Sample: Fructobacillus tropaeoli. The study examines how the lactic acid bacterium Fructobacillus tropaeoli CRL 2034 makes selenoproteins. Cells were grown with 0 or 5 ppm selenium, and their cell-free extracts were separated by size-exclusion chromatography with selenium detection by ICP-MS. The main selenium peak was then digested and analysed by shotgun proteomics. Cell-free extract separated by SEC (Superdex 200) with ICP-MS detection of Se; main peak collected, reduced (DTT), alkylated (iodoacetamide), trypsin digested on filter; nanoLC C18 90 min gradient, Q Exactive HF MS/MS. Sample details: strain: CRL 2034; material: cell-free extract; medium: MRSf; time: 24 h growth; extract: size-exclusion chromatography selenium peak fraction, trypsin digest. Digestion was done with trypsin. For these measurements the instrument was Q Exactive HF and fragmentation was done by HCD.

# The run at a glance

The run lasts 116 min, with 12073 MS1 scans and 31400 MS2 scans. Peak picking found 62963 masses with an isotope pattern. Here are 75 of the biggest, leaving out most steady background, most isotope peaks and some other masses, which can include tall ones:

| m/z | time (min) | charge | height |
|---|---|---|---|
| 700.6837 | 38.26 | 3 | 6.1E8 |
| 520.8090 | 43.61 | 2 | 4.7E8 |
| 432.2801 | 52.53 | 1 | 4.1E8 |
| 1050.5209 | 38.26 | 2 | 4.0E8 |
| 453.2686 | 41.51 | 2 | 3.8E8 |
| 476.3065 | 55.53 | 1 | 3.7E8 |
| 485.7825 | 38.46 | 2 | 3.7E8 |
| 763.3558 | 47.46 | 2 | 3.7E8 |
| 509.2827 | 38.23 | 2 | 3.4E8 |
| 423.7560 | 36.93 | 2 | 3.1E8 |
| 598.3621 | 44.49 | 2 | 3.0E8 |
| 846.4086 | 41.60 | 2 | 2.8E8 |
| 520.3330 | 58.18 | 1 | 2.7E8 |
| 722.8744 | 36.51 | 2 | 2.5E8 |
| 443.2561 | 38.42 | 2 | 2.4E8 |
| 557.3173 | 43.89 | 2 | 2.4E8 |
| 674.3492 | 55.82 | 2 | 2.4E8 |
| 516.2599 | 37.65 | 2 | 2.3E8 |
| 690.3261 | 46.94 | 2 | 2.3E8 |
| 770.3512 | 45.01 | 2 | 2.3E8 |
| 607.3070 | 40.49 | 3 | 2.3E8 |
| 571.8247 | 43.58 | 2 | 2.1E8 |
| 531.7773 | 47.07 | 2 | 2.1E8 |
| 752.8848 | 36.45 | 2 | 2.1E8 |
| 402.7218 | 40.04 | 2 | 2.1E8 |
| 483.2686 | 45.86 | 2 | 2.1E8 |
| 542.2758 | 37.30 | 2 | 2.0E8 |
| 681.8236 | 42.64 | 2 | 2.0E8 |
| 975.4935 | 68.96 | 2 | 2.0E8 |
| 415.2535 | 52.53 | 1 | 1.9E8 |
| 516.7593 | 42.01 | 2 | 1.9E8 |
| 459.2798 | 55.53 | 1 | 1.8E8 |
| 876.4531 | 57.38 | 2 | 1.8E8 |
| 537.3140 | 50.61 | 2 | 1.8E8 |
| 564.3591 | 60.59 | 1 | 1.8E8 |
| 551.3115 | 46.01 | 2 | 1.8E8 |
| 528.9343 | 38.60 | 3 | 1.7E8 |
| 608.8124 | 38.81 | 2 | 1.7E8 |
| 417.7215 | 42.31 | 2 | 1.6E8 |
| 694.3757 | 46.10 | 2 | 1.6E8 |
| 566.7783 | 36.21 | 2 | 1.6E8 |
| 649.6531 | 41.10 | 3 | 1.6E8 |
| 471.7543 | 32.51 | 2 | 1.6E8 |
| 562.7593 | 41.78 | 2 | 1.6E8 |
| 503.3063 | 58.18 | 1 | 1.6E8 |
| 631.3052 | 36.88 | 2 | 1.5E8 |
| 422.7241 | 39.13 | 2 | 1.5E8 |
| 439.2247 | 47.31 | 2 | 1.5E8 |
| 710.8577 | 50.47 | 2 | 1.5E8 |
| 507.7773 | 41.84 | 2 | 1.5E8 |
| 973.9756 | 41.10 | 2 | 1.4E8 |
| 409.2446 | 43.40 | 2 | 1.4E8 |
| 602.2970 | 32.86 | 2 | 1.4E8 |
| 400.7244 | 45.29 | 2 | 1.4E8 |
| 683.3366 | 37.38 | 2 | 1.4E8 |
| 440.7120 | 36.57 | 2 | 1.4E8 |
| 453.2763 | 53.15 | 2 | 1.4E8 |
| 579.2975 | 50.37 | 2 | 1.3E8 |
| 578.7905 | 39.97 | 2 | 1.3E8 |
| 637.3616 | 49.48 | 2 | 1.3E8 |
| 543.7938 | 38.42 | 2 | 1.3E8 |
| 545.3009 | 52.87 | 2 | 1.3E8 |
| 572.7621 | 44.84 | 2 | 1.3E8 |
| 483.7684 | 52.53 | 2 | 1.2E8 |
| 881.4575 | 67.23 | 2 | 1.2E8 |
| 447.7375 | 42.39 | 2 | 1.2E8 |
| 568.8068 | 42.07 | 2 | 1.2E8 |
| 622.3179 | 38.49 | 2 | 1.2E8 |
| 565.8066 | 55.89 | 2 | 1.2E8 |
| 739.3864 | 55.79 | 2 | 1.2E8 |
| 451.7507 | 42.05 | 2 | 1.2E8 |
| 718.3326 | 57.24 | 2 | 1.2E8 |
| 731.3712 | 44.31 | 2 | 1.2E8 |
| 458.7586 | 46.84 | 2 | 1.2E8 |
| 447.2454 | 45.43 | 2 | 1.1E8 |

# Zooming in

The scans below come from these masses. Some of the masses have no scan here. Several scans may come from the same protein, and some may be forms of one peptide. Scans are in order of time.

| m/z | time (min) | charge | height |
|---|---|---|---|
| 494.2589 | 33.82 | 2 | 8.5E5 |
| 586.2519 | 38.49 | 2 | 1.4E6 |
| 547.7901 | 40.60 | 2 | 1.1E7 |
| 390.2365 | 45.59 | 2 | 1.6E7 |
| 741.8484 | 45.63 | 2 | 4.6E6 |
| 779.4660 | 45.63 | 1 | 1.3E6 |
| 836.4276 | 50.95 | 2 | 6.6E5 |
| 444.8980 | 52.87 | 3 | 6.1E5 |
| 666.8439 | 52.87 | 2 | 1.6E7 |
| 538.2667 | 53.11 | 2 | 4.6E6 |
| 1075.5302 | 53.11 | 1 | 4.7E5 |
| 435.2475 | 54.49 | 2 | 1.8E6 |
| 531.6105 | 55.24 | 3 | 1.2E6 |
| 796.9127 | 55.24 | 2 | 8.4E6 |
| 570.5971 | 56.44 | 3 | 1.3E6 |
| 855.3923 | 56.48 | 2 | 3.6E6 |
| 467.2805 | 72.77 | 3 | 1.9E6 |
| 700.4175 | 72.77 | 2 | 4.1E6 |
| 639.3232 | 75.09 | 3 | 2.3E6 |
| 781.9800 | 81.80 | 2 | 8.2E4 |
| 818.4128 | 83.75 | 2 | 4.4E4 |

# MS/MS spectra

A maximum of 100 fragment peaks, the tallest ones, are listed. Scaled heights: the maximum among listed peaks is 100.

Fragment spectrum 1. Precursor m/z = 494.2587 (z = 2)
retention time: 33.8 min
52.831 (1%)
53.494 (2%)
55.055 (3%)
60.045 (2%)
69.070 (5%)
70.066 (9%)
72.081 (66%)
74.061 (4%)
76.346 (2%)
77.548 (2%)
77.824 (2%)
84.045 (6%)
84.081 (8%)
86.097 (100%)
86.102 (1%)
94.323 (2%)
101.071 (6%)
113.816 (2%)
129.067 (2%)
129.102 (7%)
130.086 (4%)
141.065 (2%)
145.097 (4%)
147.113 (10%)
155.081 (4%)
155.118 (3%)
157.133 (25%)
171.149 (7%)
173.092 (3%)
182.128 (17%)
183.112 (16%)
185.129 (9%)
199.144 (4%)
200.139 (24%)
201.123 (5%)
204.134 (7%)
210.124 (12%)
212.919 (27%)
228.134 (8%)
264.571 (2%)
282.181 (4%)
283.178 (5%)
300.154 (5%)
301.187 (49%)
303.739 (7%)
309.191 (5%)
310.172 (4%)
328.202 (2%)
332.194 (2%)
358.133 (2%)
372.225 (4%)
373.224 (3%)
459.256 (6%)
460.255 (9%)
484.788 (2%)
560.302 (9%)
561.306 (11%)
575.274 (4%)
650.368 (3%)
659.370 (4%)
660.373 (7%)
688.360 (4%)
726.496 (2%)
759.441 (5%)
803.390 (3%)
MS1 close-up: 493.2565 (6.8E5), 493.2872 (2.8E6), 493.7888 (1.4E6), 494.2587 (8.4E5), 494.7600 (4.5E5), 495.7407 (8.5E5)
Annotation: y1 +K (147.113) | y3 +NA (332.194) | y4 +Q (460.255) | y5 +D (575.274) | y6 +L (688.360) | y7 +D (803.390) | b2 +IA (185.129) | b3 +D (300.154) | y1-H2O (129.102) | y1-NH3 (130.086) | y2-H2O (200.139) | y2-NH3 (201.123) | a2 (157.133) | internal-DQN (358.133) | immonium Q-NH3 (84.045) | immonium K-NH3 (84.081) | immonium L/I (86.097) | immonium Q (101.071)
Sequence: IADLDQNAK - 0.99
Apparently also in the isolation window: QVVVTSAPGK (2+), giving y2 (204.134) | b2 (228.134) | y3 (301.187) | y4 (372.225) | y5 (459.256) | y6 (560.302) | y7 (659.370)

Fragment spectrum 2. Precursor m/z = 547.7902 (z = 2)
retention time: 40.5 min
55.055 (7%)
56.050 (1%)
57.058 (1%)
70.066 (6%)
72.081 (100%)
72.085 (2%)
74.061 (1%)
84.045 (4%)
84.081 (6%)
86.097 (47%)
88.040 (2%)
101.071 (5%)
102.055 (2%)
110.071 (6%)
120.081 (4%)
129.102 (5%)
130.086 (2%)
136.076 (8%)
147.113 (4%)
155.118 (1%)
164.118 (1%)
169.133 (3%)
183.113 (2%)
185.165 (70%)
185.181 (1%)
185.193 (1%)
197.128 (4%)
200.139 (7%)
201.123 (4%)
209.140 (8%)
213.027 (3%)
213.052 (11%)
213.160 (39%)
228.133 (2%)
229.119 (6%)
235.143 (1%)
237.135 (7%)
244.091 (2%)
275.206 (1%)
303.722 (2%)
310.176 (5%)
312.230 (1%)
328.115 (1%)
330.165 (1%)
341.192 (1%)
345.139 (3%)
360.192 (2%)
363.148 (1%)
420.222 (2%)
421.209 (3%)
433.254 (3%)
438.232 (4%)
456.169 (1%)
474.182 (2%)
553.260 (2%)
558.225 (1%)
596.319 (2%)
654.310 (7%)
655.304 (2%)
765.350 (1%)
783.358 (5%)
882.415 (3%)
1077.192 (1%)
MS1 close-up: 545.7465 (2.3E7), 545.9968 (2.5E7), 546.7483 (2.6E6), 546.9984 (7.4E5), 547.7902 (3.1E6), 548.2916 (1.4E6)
Annotation: y1 +K (147.113) | y2 +Y (310.176) | y3 +Q (438.232) | y4 +D (553.260) | y5 +T (654.310) | y6 +E (783.358) | y7 +V (882.415) | b2 +VL (213.160) | b3 +V (312.230) | y1-H2O (129.102) | y1-NH3 (130.086) | y3-H2O (420.222) | y3-NH3 (421.209) | y6-H2O (765.350) | a2 (185.165) | internal-VE-CO (201.123) | internal-VE (229.119) | internal-DQ (244.091) | internal-VET (330.165) | internal-TDQ (345.139) | internal-ETDQ (474.182) | immonium V (72.081) | immonium T (74.061) | immonium E-H2O (84.045) | immonium K-NH3 (84.081) | immonium L/I (86.097) | immonium D (88.040) | immonium Q (101.071) | immonium E (102.055) | immonium Y (136.076)
Sequence: VLVETDQYK - 0.99

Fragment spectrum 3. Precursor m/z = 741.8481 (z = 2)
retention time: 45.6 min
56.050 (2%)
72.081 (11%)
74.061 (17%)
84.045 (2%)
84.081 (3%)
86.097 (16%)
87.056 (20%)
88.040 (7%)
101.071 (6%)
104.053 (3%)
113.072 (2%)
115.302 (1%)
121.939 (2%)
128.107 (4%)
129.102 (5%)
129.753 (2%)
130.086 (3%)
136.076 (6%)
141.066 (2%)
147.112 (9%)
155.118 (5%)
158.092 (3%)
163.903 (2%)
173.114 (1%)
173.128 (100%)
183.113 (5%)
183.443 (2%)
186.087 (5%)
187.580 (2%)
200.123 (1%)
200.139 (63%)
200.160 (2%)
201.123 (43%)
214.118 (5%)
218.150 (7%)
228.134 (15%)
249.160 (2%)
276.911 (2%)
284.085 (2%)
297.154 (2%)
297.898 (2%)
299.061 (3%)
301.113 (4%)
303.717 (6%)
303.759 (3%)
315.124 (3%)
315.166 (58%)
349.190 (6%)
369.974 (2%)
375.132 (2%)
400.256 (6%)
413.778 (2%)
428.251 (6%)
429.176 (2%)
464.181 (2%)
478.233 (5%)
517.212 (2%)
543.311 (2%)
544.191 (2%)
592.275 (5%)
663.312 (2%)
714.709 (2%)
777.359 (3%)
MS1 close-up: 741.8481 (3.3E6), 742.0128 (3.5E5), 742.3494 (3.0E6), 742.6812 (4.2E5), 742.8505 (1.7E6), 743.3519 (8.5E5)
Annotation: y1 +K (147.112) | y2 +A (218.150) | y3 +M (349.190) | y4 +E (478.233) | y5 +N (592.275) | y6 +A (663.312) | y7 +N (777.359) | b2 +TV (201.123) | b3 +N (315.166) | b4 +I (428.251) | y1-H2O (129.102) | y1-NH3 (130.086) | y2-H2O (200.139) | b2-H2O (183.113) | b3-H2O (297.154) | a1 (74.061) | a2 (173.128) | a4 (400.256) | internal-NA-CO (158.092) | internal-NA (186.087) | internal-VN (214.118) | internal-NI (228.134) | internal-DNA (301.113) | internal-NEM (375.132) | internal-NANE (429.176) | immonium V (72.081) | immonium E-H2O (84.045) | immonium K-NH3 (84.081) | immonium L/I (86.097) | immonium N (87.056) | immonium D (88.040) | immonium M (104.053) | immonium Y (136.076)
Sequence: TVNIYDNANEMAK - 0.99

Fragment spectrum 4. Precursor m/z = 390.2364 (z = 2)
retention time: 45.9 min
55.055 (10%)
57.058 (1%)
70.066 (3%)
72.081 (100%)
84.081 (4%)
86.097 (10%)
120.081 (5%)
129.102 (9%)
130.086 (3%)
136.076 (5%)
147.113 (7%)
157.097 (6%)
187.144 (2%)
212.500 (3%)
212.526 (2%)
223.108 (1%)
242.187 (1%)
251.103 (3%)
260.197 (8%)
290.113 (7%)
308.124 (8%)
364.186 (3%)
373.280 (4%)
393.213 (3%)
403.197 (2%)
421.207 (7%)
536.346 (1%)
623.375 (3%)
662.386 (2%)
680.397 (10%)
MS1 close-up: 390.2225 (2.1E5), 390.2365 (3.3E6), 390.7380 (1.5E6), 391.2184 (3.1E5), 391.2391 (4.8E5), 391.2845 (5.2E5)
Annotation: y1 +K (147.113) | y2 +L (260.197) | y3 +L (373.280) | y4 +Y (536.346) | y5 +S (623.375) | y6 +G (680.397) | b2 +VG (157.097) | y1-NH3 (130.086) | y2-H2O (242.187) | y6-H2O (662.386) | a2 (129.102) | internal-SY-CO (223.108) | internal-SY (251.103) | internal-GSY-H2O (290.113) | internal-GSY (308.124) | internal-SYL (364.186) | internal-GSYL (421.207) | immonium V (72.081) | immonium K-NH3 (84.081) | immonium L/I (86.097) | immonium Y (136.076)
Sequence: VGSYLLK - 0.99

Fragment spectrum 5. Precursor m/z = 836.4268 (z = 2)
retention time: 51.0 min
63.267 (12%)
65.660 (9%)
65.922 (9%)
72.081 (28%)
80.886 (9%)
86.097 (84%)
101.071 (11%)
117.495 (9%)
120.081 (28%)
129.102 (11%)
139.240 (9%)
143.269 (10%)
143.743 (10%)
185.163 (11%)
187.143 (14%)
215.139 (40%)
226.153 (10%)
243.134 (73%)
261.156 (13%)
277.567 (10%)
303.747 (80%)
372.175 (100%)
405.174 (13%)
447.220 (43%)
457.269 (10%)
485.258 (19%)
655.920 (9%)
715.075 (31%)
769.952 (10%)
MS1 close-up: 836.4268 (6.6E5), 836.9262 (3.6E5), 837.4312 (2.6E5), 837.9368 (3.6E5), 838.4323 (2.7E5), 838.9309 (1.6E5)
Annotation: y2 +NK (261.156) | y4 +GE (447.220) | b2 +IE (243.134) | b3 +E (372.175) | b4 +I (485.258) | y1-H2O (129.102) | a2 (215.139) | a4 (457.269) | immonium V (72.081) | immonium L/I (86.097) | immonium Q (101.071)
Sequence: IEEIVGQEDLVGENK - 0.90

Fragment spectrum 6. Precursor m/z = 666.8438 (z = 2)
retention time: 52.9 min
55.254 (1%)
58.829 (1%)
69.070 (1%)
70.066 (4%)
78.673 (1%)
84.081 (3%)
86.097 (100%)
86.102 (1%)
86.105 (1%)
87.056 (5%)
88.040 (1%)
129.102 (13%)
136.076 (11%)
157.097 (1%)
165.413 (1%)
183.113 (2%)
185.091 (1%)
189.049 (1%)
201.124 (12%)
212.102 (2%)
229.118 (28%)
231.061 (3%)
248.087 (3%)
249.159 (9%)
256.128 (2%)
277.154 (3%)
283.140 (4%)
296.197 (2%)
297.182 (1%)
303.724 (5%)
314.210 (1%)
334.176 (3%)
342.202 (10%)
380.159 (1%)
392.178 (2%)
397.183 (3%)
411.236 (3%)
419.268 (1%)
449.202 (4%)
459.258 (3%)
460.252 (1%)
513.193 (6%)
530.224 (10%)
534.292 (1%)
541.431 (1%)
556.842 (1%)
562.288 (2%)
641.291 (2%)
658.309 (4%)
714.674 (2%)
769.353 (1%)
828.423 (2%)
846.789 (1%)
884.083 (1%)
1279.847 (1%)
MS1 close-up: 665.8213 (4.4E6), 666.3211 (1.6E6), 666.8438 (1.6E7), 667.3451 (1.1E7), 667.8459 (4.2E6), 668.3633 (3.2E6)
Annotation: y2 +ND (248.087) | y5 +PNA (530.224) | y6 +K (658.309) | y8 +GI (828.423) | b2 +ID (229.118) | b3 +L (342.202) | b5 +YG (562.288) | y2-NH3 (231.061) | y5-NH3 (513.193) | y6-NH3 (641.291) | b10-H2O++ (534.292) | a2 (201.124) | a3 (314.210) | internal-PN (212.102) | internal-LY-CO (249.159) | internal-LY (277.154) | internal-PNA (283.140) | internal-LYG (334.176) | internal-DLY (392.178) | internal-PNAN (397.183) | internal-KPNA (411.236) | internal-DLYG (449.202) | immonium P (70.066) | immonium K-NH3 (84.081) | immonium L/I (86.097) | immonium N (87.056) | immonium D (88.040) | immonium Y (136.076)
Sequence: IDLYGIKPNAND - 0.99

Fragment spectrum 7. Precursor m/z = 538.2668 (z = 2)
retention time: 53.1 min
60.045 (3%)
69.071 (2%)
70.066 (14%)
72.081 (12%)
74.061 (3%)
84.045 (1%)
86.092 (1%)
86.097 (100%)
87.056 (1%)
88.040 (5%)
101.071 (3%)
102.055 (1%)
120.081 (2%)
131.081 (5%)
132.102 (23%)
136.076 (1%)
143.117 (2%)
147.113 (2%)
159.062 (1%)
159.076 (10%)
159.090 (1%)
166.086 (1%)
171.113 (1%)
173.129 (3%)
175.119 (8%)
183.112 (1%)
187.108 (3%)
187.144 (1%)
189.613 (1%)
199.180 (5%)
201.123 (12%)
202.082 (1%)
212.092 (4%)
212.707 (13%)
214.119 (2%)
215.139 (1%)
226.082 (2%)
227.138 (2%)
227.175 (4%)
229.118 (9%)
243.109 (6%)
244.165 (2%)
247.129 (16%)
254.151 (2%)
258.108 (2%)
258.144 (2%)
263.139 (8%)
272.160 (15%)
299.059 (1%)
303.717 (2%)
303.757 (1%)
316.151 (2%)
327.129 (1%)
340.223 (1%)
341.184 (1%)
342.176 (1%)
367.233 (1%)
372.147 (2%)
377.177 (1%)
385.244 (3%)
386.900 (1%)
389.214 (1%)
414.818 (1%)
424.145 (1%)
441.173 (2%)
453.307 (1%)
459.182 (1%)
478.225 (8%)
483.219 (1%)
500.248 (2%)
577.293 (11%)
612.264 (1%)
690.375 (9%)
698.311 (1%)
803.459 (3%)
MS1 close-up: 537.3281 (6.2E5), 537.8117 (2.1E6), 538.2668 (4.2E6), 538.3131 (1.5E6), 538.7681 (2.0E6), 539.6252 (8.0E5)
Annotation: y1 +L (132.102) | y2 +D (247.129) | b2 +SA (159.076) | b3 +V (258.144) | b5 +NQ (500.248) | y2-H2O (229.118) | b5-NH3 (483.219) | b6-NH3 (612.264) | b7-H2O (698.311) | a1 (60.045) | a2 (131.081) | internal-AV-CO (143.117) | internal-AV (171.113) | internal-SI-CO (173.129) | internal-SI-H2O (183.112) | internal-SI (201.123) | internal-VN (214.119) | internal-NQ (243.109) | internal-QE (258.108) | internal-SID (316.151) | internal-VNQ (342.176) | internal-NQES (459.182) | immonium V (72.081) | immonium E-H2O (84.045) | immonium L/I (86.097) | immonium N (87.056) | immonium D (88.040) | immonium Q (101.071) | immonium E (102.055)
Sequence: SAVNQESIDL - 0.99
Apparently also in the isolation window: TGILLVTSDR (2+), giving y1 (175.119) | b3 (272.160) | y3 (377.177) | b4 (385.244) | y4 (478.225) | y5 (577.293) | y6 (690.375) | y7 (803.459)

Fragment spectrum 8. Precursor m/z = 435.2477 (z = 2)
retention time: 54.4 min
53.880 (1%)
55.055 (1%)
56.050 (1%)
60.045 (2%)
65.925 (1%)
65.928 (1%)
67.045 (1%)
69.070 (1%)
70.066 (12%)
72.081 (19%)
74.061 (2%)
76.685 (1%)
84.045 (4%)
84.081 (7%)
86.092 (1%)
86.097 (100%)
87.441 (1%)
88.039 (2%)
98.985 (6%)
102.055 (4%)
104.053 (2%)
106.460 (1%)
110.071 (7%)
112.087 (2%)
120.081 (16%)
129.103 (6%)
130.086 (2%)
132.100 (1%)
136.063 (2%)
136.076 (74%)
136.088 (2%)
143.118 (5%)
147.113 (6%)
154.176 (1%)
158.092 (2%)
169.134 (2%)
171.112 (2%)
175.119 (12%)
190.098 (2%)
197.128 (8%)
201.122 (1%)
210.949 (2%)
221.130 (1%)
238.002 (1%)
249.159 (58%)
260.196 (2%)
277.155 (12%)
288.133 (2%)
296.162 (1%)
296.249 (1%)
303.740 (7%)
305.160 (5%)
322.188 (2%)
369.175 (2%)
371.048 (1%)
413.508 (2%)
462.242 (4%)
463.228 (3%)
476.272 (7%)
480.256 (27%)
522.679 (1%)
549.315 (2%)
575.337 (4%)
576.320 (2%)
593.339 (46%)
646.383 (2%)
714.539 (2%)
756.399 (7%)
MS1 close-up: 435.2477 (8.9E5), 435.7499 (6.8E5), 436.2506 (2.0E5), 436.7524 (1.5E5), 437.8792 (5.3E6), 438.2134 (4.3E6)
Annotation: y1 +R (175.119) | y2 +F (322.188) | y4 +GT (480.256) | y5 +L (593.339) | y6 +Y (756.399) | b2 +LY (277.155) | y1-NH3 (158.092) | y2-NH3 (305.160) | y4-H2O (462.242) | y4-NH3 (463.228) | y5-NH3 (576.320) | a2 (249.159) | internal-LG-CO (143.118) | internal-LG (171.112) | immonium T (74.061) | immonium L/I (86.097) | immonium R-NH3 (112.087) | immonium F (120.081) | immonium Y (136.076)
Sequence: LYLGTFR - 0.99

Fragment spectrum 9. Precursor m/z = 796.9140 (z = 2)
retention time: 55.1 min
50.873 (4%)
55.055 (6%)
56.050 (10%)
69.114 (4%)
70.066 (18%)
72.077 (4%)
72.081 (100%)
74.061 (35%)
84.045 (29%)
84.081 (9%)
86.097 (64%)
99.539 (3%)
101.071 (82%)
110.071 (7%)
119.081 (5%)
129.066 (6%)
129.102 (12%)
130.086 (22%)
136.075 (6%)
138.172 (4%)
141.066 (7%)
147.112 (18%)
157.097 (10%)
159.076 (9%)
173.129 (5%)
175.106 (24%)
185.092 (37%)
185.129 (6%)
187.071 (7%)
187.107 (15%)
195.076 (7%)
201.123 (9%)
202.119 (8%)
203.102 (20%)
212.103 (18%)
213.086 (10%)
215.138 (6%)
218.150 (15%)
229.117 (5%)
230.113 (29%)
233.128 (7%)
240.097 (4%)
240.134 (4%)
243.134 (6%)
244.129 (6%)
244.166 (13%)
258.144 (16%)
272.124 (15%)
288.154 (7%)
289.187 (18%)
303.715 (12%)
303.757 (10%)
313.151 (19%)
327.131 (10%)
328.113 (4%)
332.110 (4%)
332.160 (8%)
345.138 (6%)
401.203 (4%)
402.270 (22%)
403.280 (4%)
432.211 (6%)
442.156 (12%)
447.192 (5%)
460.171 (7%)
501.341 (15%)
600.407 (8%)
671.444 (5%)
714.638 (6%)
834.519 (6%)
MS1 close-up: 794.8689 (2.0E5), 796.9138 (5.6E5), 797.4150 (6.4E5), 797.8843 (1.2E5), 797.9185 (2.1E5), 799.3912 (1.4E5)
Annotation: y1 +K (147.112) | y2 +A (218.150) | y3 +A (289.187) | y4 +L (402.270) | y5 +V (501.341) | y6 +V (600.407) | y7 +A (671.444) | b2 +TT (203.102) | b4 +QT (432.211) | y1-H2O (129.102) | y1-NH3 (130.086) | y2-NH3 (201.123) | b2-H2O (185.092) | b3-H2O (313.151) | a1 (74.061) | a2 (175.106) | internal-LA (185.129) | internal-TQ-CO (202.119) | internal-TQ-H2O (212.103) | internal-DP (213.086) | internal-TQ (230.113) | internal-QTD-H2O (327.131) | internal-DDP (328.113) | internal-TDD (332.110) | internal-PYA (332.160) | internal-QTD (345.138) | immonium P (70.066) | immonium V (72.081) | immonium Q-NH3 (84.045) | immonium K-NH3 (84.081) | immonium L/I (86.097) | immonium Q (101.071) | immonium Y (136.075)
Sequence: TTQTDDPYAVVLAAK - 0.99

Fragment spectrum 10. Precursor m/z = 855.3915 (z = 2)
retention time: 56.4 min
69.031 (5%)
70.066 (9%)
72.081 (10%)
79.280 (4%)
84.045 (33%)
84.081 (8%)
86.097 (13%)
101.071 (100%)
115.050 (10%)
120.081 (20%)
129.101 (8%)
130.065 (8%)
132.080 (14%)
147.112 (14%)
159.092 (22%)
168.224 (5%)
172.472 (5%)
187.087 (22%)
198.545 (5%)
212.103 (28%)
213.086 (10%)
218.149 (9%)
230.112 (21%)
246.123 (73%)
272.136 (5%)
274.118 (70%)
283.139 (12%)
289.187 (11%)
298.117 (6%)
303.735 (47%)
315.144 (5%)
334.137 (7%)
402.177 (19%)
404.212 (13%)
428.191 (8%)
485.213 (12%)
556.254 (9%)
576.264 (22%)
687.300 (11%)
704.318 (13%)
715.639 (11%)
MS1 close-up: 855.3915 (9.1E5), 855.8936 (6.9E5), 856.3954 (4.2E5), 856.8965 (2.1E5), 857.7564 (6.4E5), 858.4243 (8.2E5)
Annotation: y1 +K (147.112) | y2 +A (218.149) | y3 +A (289.187) | y4 +D (404.212) | y6 +GD (576.264) | y7 +Q (704.318) | b2 +SW (274.118) | b3 +Q (402.177) | y1-H2O (129.101) | y7-NH3 (687.300) | b4-H2O (485.213) | b5-H2O (556.254) | a2 (246.123) | internal-QT-H2O (212.103) | internal-QT (230.112) | internal-WQ (315.144) | internal-AFD (334.137) | immonium V (72.081) | immonium Q-NH3 (84.045) | immonium K-NH3 (84.081) | immonium Q (101.071) | immonium F (120.081) | immonium W (159.092)
Sequence: SWQTAFDAVQGDDAAK - 0.99

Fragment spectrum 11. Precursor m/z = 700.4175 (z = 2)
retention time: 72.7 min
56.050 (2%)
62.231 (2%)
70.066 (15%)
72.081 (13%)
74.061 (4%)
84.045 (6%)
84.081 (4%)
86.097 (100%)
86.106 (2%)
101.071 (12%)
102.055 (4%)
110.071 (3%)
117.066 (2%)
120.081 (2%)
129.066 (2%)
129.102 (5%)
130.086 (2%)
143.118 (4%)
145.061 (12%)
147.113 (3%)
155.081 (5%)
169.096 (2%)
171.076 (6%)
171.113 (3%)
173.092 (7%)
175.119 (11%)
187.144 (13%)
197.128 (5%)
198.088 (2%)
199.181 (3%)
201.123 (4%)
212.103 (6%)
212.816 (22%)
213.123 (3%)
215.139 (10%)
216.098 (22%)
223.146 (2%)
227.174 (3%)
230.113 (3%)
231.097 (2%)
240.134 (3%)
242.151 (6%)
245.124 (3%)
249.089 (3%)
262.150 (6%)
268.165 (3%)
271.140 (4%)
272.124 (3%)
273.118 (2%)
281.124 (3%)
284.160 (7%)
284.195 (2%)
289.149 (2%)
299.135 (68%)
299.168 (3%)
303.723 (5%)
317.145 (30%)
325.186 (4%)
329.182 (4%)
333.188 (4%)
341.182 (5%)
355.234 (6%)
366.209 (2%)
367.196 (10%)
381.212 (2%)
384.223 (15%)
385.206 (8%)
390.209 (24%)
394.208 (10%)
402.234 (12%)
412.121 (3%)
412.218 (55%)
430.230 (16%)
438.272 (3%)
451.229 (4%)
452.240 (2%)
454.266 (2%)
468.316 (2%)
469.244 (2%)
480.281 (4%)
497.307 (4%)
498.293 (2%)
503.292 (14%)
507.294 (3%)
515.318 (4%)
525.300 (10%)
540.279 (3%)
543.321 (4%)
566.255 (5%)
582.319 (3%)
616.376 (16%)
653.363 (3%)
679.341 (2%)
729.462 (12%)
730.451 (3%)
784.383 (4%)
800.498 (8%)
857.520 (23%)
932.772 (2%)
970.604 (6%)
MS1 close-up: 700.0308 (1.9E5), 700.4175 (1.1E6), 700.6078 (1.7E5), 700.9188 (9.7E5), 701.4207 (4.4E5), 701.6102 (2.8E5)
Annotation: y1 +R (175.119) | y2 +S (262.150) | y3 +A (333.188) | y4 +G (390.209) | y5 +L (503.292) | y6 +I (616.376) | y7 +I (729.462) | y8 +A (800.498) | y9 +G (857.520) | y10 +L (970.604) | b2 +SG (145.061) | b3 +A (216.098) | b4 +T (317.145) | b5 +I (430.230) | y2-NH3 (245.124) | b3-H2O (198.088) | b4-H2O (299.135) | b5-H2O (412.218) | b6-H2O (525.300) | b7-H2O (582.319) | b8-H2O (653.363) | a2 (117.066) | a4 (289.149) | a5 (402.234) | internal-GA-CO (101.071) | internal-GA (129.066) | internal-LG-CO (143.118) | internal-AT-H2O (155.081) | internal-LG (171.113) | internal-AT (173.092) | internal-TI-CO (187.144) | internal-TI-H2O (197.128) | internal-IL-CO (199.181) | internal-GAT-H2O (212.103) | internal-TI (215.139) | internal-IL (227.174) | internal-GAT (230.113) | internal-LGA (242.151) | internal-ILG (284.195) | internal-LGAS (329.182) | internal-ILGA (355.234) | immonium T (74.061) | immonium L/I (86.097)
Sequence: SGATILGAIILGASR - 0.99

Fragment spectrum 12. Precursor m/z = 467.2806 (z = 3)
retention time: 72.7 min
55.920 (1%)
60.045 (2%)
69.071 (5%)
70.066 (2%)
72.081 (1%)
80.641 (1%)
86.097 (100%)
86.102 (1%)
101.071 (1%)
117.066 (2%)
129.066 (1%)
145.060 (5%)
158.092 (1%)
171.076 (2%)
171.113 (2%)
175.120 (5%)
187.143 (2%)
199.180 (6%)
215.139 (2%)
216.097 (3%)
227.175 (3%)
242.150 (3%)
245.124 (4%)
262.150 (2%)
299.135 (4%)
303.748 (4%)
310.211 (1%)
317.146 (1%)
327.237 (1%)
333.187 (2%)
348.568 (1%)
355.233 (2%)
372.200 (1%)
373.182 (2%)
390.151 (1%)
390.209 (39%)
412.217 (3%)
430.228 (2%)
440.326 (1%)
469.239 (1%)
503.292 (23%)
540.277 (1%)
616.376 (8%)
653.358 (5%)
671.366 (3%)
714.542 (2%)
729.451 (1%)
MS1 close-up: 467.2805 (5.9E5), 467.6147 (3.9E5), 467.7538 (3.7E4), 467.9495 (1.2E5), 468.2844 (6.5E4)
The same neutral mass as scan 11, at another charge and at about the same time. Shared peaks include scan 11's b4, b5, y1, y2, y3, y4, y5 and y6.
Annotation: y1 +R (175.120) | y2 +S (262.150) | y3 +A (333.187) | y4 +G (390.209) | y5 +L (503.292) | y6 +I (616.376) | b2 +SG (145.060) | b3 +A (216.097) | b4 +T (317.146) | b5 +I (430.228) | b8 +LGA (671.366) | y1-NH3 (158.092) | y2-NH3 (245.124) | y4-H2O (372.200) | y4-NH3 (373.182) | b4-H2O (299.135) | b5-H2O (412.217) | b8-H2O (653.358) | a1 (60.045) | a2 (117.066) | internal-GA-CO (101.071) | internal-GA (129.066) | internal-LG (171.113) | internal-TI-CO (187.143) | internal-IL-CO (199.180) | internal-TI (215.139) | internal-IL (227.175) | internal-LGA (242.150) | internal-ILGA (355.233) | immonium L/I (86.097)
Sequence: SGATILGAIILGASR - 0.99

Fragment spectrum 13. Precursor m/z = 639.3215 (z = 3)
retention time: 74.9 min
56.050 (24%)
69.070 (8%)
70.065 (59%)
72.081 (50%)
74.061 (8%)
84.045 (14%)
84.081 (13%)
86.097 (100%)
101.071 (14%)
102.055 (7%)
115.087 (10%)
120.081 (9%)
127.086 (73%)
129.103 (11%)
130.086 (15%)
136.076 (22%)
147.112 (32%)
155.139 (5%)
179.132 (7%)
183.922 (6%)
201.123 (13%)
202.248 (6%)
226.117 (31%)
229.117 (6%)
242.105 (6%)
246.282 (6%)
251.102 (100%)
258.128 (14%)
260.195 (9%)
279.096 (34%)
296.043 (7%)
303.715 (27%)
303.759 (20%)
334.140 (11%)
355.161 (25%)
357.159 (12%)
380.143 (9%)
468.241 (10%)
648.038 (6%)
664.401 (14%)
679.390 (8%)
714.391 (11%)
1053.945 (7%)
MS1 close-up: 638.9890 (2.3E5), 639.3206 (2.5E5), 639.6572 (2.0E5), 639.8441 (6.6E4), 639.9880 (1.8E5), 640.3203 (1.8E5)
Annotation: no assignments
Sequence: unassigned

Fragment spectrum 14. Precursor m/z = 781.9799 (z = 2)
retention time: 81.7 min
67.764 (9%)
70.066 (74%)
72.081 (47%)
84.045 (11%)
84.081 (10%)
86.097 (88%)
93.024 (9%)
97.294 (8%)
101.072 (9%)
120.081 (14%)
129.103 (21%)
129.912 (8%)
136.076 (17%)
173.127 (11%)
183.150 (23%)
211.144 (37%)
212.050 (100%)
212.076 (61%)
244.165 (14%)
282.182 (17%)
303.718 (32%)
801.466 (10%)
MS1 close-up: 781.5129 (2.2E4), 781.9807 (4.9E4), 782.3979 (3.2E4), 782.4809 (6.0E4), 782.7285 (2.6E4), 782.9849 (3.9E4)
Annotation: y2 +PK (244.165) | b2 +IP (211.144) | y1-H2O (129.103) | a2 (183.150) | internal-PLA (282.182) | immonium P (70.066) | immonium E-H2O (84.045) | immonium K-NH3 (84.081) | immonium L/I (86.097)
Sequence: IPLANAIIELALSPK - 0.40

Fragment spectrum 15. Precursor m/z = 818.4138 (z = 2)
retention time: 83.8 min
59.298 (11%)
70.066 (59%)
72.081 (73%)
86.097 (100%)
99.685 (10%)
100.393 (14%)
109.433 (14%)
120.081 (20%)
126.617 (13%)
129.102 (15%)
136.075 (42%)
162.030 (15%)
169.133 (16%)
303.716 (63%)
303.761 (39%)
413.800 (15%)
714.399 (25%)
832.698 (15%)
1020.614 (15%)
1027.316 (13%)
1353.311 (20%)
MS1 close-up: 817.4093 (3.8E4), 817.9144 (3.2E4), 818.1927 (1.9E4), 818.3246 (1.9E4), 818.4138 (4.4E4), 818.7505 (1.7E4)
Annotation: no assignments
Sequence: unknown

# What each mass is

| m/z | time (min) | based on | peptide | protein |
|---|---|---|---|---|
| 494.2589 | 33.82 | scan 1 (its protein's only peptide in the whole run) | IADLDQNAK | Pyridoxamine 5'-phosphate oxidase-like domain-containing protein (A0A3F3H1X9) (rests on one peptide) |
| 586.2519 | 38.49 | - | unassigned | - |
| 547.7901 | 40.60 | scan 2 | VLVETDQYK | UPF0342 protein FTRO_0021070 (A0A3F3H8Y4) |
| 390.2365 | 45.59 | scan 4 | VGSYLLK | uppP |
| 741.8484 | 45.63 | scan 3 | TVNIYDNANEMAK | UPF0342 protein FTRO_0021070 (A0A3F3H8Y4) |
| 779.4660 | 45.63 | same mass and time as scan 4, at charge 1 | VGSYLLK | uppP |
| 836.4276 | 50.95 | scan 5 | IEEIVGQEDLVGENK | Replication-associated recombination protein RarA (DNA-dependent ATPase) (RarA) (A0ABN9YTV5) |
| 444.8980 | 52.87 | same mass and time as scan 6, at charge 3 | IDLYGIKPNAND | fur |
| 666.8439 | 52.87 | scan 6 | IDLYGIKPNAND | fur |
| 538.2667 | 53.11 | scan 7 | SAVNQESIDL | DUF2278 family (YueI) (A0ABM9MTE9) |
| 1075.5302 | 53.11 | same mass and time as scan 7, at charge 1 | SAVNQESIDL | DUF2278 family (YueI) (A0ABM9MTE9) |
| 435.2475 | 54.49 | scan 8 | LYLGTFR | DUF2278 family (YueI) (A0ABM9MTE9) |
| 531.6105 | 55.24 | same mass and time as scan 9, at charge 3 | TTQTDDPYAVVLAAK | DUF2278 family (YueI) (A0ABM9MTE9) |
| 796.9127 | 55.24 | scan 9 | TTQTDDPYAVVLAAK | DUF2278 family (YueI) (A0ABM9MTE9) |
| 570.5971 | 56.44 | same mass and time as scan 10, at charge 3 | SWQTAFDAVQGDDAAK | UPF0342 protein FTRO_0021070 (A0A3F3H8Y4) |
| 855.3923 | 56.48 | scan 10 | SWQTAFDAVQGDDAAK | UPF0342 protein FTRO_0021070 (A0A3F3H8Y4) |
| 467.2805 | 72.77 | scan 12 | SGATILGAIILGASR | uppP |
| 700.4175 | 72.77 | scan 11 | SGATILGAIILGASR | uppP |
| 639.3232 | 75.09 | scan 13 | unassigned | - |
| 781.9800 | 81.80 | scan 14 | IPLANAIIELALSPK (only a guess) | Replication-associated recombination protein RarA (DNA-dependent ATPase) (RarA) (A0ABN9YTV5), if the peptide is right |
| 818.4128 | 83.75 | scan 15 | unassigned | - |

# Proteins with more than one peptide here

- Scans 2, 3 and 10: 3 peptides of UPF0342 protein FTRO_0021070 (FTRO_0021070, A0A3F3H8Y4). These scans cover residues 2-39 of its 118 residues.
- Scans 4, 11 and 12: 2 peptides of Undecaprenyl-diphosphatase (uppP, A0ABN9YV69). These scans cover residues 171-185 and 208-214 of its 273 residues.
- Scans 7, 8 and 9: 3 peptides of DUF2278 family (YueI) (R53137_KAKDMLNK_00708, A0ABM9MTE9). These scans cover residues 27-33 and 100-124 of its 124 residues.